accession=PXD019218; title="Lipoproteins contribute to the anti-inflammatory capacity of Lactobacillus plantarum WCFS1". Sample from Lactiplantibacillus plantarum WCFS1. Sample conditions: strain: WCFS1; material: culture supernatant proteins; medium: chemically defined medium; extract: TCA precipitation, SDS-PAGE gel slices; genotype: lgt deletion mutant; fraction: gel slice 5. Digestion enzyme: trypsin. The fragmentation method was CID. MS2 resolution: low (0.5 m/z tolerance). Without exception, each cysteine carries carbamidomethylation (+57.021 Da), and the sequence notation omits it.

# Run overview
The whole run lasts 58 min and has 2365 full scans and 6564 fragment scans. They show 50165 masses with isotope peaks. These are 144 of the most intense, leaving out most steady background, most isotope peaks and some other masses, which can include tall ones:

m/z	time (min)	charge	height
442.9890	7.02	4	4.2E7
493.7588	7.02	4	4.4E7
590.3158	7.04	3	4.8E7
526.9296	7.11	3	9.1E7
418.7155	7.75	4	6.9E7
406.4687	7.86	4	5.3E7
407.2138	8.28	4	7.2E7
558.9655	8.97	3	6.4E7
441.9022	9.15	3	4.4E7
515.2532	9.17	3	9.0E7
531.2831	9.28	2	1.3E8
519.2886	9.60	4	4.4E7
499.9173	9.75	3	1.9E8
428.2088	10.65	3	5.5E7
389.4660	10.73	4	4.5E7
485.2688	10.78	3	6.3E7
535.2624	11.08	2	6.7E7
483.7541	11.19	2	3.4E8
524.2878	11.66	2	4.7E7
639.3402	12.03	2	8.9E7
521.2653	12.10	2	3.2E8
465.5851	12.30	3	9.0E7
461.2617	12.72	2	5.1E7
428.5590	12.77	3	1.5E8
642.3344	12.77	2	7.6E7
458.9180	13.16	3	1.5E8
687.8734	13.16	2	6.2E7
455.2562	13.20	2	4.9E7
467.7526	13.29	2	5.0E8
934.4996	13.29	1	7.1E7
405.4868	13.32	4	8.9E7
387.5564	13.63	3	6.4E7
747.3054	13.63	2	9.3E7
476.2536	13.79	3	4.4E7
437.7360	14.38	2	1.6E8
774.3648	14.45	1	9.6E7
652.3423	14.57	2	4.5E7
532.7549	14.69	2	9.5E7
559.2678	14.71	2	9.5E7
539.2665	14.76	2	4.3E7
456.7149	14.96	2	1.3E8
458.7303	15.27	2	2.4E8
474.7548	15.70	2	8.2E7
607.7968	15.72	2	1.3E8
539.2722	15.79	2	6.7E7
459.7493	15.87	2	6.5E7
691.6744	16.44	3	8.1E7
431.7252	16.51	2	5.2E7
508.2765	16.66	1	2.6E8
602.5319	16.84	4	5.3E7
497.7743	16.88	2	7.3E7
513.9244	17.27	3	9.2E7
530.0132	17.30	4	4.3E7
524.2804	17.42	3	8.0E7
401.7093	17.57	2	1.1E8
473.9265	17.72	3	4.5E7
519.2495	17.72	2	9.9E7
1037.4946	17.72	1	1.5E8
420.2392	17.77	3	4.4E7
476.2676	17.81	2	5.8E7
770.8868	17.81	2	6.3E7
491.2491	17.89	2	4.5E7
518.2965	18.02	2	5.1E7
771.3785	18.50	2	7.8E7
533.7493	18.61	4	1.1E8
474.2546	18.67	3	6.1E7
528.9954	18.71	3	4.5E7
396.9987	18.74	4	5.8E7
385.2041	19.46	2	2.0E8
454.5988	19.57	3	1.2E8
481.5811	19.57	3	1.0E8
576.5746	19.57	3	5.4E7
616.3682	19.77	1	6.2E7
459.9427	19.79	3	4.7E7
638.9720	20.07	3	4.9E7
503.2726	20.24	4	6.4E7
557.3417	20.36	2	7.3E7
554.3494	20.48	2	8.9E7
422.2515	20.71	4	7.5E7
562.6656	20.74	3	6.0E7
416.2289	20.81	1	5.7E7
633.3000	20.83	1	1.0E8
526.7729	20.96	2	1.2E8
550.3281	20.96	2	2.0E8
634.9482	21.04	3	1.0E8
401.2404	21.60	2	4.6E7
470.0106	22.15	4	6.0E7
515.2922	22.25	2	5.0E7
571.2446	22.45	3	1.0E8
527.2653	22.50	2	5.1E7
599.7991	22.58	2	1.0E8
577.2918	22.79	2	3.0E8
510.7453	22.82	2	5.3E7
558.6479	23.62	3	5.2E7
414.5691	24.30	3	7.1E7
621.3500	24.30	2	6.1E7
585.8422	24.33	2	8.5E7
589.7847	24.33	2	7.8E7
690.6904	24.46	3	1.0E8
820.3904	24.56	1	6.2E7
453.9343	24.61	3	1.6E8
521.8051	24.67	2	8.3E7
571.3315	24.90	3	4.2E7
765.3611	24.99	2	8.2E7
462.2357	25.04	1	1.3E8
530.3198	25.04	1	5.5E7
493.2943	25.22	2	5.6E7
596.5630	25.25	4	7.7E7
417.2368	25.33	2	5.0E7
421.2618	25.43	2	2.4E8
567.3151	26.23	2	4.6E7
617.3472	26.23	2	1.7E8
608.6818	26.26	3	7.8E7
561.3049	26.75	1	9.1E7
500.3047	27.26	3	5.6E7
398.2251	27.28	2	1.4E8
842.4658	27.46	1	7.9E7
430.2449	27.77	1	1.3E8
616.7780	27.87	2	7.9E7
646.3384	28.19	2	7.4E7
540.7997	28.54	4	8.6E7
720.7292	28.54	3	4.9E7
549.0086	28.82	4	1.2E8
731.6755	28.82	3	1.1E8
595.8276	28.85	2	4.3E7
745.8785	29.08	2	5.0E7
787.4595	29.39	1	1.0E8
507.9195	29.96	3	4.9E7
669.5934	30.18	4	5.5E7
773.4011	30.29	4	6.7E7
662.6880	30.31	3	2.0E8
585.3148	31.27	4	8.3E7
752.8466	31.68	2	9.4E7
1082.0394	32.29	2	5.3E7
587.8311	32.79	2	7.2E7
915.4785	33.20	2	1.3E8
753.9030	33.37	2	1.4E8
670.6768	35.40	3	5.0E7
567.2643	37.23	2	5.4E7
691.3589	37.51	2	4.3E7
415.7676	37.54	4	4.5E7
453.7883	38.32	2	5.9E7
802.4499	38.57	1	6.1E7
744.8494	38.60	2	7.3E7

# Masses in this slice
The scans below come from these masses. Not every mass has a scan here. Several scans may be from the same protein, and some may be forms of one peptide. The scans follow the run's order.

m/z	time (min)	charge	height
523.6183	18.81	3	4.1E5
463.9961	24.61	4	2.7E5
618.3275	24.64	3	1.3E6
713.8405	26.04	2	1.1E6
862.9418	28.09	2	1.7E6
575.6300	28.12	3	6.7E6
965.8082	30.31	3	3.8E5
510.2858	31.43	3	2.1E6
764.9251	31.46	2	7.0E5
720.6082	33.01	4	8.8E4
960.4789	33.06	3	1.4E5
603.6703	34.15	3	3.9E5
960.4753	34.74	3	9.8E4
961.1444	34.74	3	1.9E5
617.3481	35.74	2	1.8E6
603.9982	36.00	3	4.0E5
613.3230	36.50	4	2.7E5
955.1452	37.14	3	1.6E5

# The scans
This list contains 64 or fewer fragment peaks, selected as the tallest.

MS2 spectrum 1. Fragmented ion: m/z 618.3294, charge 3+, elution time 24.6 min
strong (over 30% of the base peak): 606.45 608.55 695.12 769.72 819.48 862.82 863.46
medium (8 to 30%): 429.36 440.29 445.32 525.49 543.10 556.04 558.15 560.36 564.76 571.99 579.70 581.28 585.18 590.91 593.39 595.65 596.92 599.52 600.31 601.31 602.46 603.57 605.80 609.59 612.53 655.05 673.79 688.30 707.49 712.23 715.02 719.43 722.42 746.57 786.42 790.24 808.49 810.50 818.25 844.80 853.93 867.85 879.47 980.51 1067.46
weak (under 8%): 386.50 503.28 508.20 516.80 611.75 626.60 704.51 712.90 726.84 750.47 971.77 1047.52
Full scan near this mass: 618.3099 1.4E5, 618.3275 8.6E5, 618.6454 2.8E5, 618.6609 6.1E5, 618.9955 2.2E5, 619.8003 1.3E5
Best candidate: KSVDGDALSTATFDKGLK
Confidence: 99%
Peaks accounted for:
445.32  y4
560.36  y5
590.91  y11^2
612.53  prec-18^3
626.60  y12^2
707.49  y6
769.72  y15^2
786.42  b8
808.49  y7
819.48  y16^2
853.93  b17^2 or y17-18^2
862.82  y17^2
879.47  y8
980.51  y9
1067.46  y10

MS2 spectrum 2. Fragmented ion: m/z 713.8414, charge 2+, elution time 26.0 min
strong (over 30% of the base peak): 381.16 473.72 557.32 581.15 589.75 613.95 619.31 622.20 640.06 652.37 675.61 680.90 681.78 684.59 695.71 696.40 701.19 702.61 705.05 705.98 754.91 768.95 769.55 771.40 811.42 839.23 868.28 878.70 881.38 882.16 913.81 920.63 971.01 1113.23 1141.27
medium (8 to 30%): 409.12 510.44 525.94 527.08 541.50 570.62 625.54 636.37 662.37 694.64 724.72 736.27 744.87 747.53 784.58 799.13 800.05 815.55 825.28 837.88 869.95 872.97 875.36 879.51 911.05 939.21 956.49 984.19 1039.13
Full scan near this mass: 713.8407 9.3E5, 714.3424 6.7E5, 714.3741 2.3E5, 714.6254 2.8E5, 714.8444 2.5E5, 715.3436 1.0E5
Best candidate: SVDGDALSTATFDK
Confidence: 98%
Peaks accounted for:
409.12  y3
527.08  b6-18
581.15  y5
705.05  prec-18^2
768.95  y7
882.16  y8

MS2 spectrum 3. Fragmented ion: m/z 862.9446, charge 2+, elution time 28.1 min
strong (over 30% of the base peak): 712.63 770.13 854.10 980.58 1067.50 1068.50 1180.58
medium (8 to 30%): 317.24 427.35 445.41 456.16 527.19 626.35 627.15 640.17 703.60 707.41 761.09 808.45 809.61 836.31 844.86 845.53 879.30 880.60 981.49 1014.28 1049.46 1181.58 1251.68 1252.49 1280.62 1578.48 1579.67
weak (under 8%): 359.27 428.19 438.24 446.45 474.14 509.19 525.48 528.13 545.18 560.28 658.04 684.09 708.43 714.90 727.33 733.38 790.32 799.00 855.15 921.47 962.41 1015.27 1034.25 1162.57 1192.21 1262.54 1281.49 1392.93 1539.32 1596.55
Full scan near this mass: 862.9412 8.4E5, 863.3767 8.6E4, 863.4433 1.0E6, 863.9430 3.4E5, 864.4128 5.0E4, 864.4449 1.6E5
Relative to scan 1, this peptide measures about 128.09 Da lighter. Shared peaks include scan 1's y5, y6, y7, y8, y9, y10, y12^2 and y15^2.
Best candidate: SVDGDALSTATFDKGLK
Confidence: 99%
Peaks accounted for:
317.24  y3
359.27  b4
427.35  y4-18
445.41  y4
446.45  y4 iso1
456.16  b5-18
474.14  b5
525.48  y10-18^2
527.19  b6-18
528.13  b6-18 iso1
545.18  b6
560.28  y5
626.35  y12^2
640.17  b7-18
684.09  y13^2
703.60  y14-18^2
707.41  y6
708.43  y6 iso1
712.63  y14^2
727.33  b8-18
733.38  b15^2
761.09  y15-18^2
770.13  y15^2
808.45  y7
809.61  y7 iso1
854.10  prec-18^2
879.30  y8
962.41  y9-18
980.58  y9
981.49  y9 iso1
1049.46  y10-18
1067.50  y10
1068.50  y10 iso1
1162.57  y11-18
1180.58  y11
1181.58  y11 iso1
1251.68  y12
1252.49  y12 iso1
1262.54  b13-18
1280.62  b13
1281.49  b13 iso1

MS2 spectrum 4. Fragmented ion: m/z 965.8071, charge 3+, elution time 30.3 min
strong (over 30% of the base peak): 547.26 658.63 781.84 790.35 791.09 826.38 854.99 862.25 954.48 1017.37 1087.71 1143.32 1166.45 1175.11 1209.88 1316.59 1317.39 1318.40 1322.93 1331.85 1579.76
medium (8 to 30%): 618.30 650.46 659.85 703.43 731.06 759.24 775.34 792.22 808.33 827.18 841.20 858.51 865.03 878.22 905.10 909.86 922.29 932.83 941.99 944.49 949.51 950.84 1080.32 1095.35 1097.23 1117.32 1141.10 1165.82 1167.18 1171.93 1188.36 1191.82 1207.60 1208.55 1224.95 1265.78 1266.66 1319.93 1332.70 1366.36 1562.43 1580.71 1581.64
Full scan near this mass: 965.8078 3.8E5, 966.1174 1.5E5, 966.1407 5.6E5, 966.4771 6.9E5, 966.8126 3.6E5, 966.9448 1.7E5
Best candidate: VYSHLM[+15.9949]DPQTGAPYQNNLM[+15.9949]GVSIISK
Confidence: 90%
Peaks accounted for:
547.26  y5
658.63  b12^2
703.43  y7
790.35  y14^2
826.38  y15^2
862.25  b7
905.10  y17^2
909.86  b16^2
932.83  y25^3
1017.37  y19^2
1097.23  b19^2
1175.11  b21^2
1188.36  b10
1316.59  b12
1317.39  b12 iso1
1331.85  b24^2
1579.76  y14
1580.71  y14 iso1

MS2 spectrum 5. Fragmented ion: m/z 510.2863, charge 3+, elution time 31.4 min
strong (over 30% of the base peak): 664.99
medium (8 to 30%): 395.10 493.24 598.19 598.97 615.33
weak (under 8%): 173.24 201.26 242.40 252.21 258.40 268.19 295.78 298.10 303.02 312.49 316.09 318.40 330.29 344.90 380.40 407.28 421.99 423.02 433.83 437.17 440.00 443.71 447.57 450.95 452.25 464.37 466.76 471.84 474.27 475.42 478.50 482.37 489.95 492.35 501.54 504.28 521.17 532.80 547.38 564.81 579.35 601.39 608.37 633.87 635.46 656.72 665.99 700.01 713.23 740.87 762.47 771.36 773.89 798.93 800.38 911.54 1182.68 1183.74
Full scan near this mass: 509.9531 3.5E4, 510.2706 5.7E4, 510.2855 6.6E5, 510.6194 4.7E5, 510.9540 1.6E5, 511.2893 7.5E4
Best candidate: SIVTSGIYERYLK
Confidence: 99%
Peaks accounted for:
173.24  a2
201.26  b2
493.24  y7^2
564.81  y9^2
615.33  y10^2
635.46  b11^2
664.99  y11^2

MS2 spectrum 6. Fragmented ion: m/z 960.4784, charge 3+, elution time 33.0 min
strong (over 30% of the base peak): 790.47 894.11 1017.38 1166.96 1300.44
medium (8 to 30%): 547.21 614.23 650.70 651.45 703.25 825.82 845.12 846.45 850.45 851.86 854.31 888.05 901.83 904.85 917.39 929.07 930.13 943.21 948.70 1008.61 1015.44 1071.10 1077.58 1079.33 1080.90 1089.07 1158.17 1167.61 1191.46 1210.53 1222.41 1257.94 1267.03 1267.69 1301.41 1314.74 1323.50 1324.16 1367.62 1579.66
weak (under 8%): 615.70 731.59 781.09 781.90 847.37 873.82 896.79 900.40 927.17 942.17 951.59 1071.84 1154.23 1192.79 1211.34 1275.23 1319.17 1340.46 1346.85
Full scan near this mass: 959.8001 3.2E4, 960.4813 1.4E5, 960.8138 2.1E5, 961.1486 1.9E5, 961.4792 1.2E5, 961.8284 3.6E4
Relative to scan 4, the neutral mass is about 15.99 Da lighter. The peaks in common include scan 4's y5, y7, y14, y14^2, y17^2 and y19^2. Moved by the same mass, divided by the ion's charge: that scan's b7 to 846.45, b12 to 1300.44, b12^2 to 650.70, b16^2 to 901.83, b19^2 to 1089.07.
Best candidate: VYSHLMDPQTGAPYQNNLM[+15.9949]GVSIISK
Confidence: 99%
Peaks accounted for:
547.21  y5
650.70  b12^2
703.25  y7
790.47  y14^2
825.82  y15^2
846.45  b7
847.37  b7 iso1
850.45  y8
854.31  y16^2
901.83  b16^2
904.85  y17^2
943.21  b8
1008.61  y19-18^2
1015.44  b18^2
1017.38  y19^2
1077.58  y10
1089.07  b19^2
1166.96  b21^2
1191.46  y11
1210.53  b22^2
1257.94  b23-18^2
1267.03  b23^2
1300.44  b12
1301.41  b12 iso1
1314.74  b24-18^2
1323.50  b24^2
1367.62  b25^2
1579.66  y14

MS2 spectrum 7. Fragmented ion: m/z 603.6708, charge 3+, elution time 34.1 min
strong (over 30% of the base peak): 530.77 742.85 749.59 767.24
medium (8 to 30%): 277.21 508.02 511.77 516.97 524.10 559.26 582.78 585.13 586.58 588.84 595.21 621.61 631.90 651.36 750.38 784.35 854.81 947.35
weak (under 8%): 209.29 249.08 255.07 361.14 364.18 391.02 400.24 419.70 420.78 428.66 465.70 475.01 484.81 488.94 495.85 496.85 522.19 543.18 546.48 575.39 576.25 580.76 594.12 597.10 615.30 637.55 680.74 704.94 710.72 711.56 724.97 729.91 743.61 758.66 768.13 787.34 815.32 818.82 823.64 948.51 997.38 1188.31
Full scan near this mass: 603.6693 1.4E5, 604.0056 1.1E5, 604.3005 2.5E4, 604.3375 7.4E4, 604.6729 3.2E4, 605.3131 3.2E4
Best candidate: YINGKADQGIGAIFITK
Confidence: 99%
Peaks accounted for:
277.21  b2
511.77  y15^3
530.77  b10^2
559.26  b11^2 or b5-17
576.25  b5
595.21  b12^2
621.61  y5
651.36  b13^2
724.97  b14^2
749.59  y7
767.24  y15^2
947.35  b9
948.51  b9 iso1

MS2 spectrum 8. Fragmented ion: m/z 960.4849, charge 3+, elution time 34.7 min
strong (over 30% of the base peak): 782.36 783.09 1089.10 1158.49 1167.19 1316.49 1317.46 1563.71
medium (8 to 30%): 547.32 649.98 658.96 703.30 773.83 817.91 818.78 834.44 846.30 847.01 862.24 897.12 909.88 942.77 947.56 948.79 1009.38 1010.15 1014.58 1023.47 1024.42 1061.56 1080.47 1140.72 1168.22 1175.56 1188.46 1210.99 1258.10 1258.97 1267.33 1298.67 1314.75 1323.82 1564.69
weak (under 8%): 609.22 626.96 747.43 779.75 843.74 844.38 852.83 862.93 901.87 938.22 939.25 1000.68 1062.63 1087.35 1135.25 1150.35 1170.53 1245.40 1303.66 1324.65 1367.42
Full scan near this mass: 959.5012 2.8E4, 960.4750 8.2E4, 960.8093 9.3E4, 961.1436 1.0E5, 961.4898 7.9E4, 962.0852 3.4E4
The same precursor as scan 6, but 2 min later. A modification may sit on another residue here, which would move the fragments between the two sites. Shared peaks include scan 6's b19^2, b21^2, b22^2, b23^2, b24^2, y5 and y7.
Best candidate: VYSHLM[+15.9949]DPQTGAPYQNNLMGVSIISK
Confidence: 98%
Peaks accounted for:
547.32  y5
658.96  b12^2
703.30  y7
747.43  b6
779.75  b14-18^2
782.36  y14^2
817.91  y15^2
834.44  y8
846.30  y16^2
852.83  b15^2
862.24  b7
897.12  y17^2
909.88  b16^2
947.56  y9
1009.38  y19^2
1014.58  b18-18^2
1023.47  b18^2
1061.56  y10
1062.63  y10 iso1
1087.35  b9
1089.10  b19^2
1140.72  y21^2
1167.19  b21^2
1170.53  b10-18
1175.56  y11
1188.46  b10
1210.99  b22^2
1245.40  b11
1258.10  b23-18^2
1267.33  b23^2
1303.66  y12
1314.75  b24-18^2
1316.49  b12
1317.46  b12 iso1
1323.82  b24^2
1563.71  y14
1564.69  y14 iso1

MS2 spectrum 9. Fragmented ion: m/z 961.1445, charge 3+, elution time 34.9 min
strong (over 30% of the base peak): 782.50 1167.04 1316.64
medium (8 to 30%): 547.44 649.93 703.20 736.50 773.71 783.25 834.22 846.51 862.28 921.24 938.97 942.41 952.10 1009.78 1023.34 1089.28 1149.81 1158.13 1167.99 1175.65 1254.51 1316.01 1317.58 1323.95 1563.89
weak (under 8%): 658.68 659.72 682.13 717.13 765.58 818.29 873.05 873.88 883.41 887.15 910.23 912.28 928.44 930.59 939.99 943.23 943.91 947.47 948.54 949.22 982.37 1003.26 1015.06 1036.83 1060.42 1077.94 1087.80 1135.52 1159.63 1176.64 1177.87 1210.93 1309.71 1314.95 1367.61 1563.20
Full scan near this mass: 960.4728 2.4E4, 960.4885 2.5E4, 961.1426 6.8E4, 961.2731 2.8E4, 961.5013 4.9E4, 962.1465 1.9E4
Best candidate: VYSHLM[+15.9949]DPQTGAPYQNNLMGVSIISK selected as M+2
Confidence: 80%
Alternatives: VYSHLM[+15.9949]DPQ[+0.9840]TGAPYQNNLMGVSIISK selected as M+1 5%
Deamidation and a 13C precursor both add about 1 Da.
Peaks accounted for (first sequence):
547.44  y5
703.20  y7
782.50  y14^2
846.51  y16^2
862.28  b7
930.59  y9-17
947.47  y9
952.10  y18-18^2
1009.78  y19^2
1023.34  b18^2
1089.28  b19^2
1158.13  b21-18^2
1167.04  b21^2
1175.65  y11
1176.64  y11 iso1
1316.64  b12
1317.58  b12 iso1
1323.95  b24^2
1563.89  y14

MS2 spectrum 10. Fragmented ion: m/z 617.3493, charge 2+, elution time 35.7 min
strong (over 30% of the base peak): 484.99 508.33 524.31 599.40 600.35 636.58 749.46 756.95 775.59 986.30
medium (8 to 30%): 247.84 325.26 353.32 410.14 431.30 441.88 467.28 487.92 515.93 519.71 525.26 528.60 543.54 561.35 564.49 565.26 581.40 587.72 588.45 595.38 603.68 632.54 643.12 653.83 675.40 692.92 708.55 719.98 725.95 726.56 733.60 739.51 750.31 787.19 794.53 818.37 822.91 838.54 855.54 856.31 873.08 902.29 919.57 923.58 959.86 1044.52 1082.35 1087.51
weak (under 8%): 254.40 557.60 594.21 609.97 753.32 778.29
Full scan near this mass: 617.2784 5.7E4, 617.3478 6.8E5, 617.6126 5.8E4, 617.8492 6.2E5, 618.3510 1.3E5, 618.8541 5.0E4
Best candidate: ADQGIGAIFITK
Confidence: 99%
Peaks accounted for:
467.28  b5-18
484.99  b5
508.33  y4
524.31  y10^2 or b6-18
675.40  y6-17
749.46  y7
750.31  y7 iso1
856.31  b9-17
919.57  y9
986.30  b10
1087.51  b11

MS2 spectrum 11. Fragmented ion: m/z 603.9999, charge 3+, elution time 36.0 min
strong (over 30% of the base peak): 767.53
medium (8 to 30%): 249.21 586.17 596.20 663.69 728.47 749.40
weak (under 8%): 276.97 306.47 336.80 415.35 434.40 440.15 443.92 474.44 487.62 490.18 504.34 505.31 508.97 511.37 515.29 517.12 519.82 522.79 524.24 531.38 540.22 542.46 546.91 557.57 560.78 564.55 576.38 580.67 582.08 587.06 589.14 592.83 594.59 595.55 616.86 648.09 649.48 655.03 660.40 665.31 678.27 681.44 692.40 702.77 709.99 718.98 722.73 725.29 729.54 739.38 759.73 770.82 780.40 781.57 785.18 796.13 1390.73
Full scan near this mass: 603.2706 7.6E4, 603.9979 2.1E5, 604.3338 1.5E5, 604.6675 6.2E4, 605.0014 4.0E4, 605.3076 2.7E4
Compared with scan 7, the neutral mass is about 0.99 Da heavier. The peaks in common include scan 7's b12^2, y7 and y15^2.
Best candidate: YIN[+0.9840]GKADQGIGAIFITK
Confidence: 95%
Peaks accounted for:
249.21  a2
524.24  y10^2
531.38  b10^2
586.17  b12-18^2
595.55  b12^2
681.44  y13^2
692.40  y6
709.99  y14^2
749.40  y7
767.53  y15^2

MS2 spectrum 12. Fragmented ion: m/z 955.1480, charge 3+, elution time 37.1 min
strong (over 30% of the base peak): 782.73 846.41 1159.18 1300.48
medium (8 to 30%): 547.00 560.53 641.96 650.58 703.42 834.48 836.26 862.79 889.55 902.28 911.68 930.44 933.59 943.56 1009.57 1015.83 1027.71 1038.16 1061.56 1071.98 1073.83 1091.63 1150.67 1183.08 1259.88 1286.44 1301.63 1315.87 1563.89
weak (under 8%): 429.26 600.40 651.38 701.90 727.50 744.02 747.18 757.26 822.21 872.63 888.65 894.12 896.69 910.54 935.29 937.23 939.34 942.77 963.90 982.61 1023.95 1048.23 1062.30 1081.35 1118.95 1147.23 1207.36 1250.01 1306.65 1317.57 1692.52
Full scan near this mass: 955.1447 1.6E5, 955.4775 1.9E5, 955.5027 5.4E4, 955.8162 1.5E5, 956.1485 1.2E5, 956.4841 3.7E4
Relative to scan 6, the neutral mass is about 15.99 Da lighter. The peaks in common include that scan's b8, b12, b16^2, b18^2 and y7. Shifted by that mass, divided by the ion's charge: that scan's b21^2 to 1159.18, b24^2 to 1315.87, y8 to 834.48, y10 to 1061.56, y14 to 1563.89.
Best candidate: VYSHLMDPQTGAPYQNNLMGVSIISK
Confidence: 90%
Peaks accounted for:
600.40  b5
703.42  y7
782.73  y14^2
834.48  y8
836.26  b15-18^2 or b15-17^2
846.41  b7 or y16^2
902.28  b16^2
930.44  y9-17
943.56  b8
1009.57  y19^2
1015.83  b18^2
1061.56  y10
1071.98  b19-18^2
1159.18  b21^2
1300.48  b12
1301.63  b12 iso1
1306.65  b24-18^2
1315.87  b24^2
1563.89  y14

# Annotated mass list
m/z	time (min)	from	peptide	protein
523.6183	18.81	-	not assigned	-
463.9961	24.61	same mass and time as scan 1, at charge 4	KSVDGDALSTATFDKGLK	apbE1
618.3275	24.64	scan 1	KSVDGDALSTATFDKGLK	apbE1
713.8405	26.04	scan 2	SVDGDALSTATFDK	apbE1
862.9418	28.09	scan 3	SVDGDALSTATFDKGLK	apbE1
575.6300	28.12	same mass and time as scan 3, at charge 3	SVDGDALSTATFDKGLK	apbE1
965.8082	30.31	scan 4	VYSHLM[+15.9949]DPQTGAPYQNNLM[+15.9949]GVSIISK	apbE1
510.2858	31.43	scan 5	SIVTSGIYERYLK	apbE1
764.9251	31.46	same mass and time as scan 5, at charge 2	SIVTSGIYERYLK	apbE1
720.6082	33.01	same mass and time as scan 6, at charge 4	VYSHLMDPQTGAPYQNNLM[+15.9949]GVSIISK	apbE1
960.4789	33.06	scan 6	VYSHLMDPQTGAPYQNNLM[+15.9949]GVSIISK	apbE1
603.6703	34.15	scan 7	YINGKADQGIGAIFITK	apbE1
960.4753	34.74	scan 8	VYSHLM[+15.9949]DPQTGAPYQNNLMGVSIISK	apbE1
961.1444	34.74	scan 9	VYSHLM[+15.9949]DPQTGAPYQNNLMGVSIISK selected as M+2 (uncertain)	apbE1
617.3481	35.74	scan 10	ADQGIGAIFITK	apbE1
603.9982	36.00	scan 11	YIN[+0.9840]GKADQGIGAIFITK	apbE1
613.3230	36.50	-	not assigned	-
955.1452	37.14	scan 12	VYSHLMDPQTGAPYQNNLMGVSIISK	apbE1

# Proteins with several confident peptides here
- Scans 1, 2, 3, 4, 5, 6, 7, 8, 9, 10, 11 and 12: 7 peptides of FAD:protein FMN transferase (apbE1, F9UMN9). These scans cover residues 285-297, 302-345 and 350-366 of its 397 residues.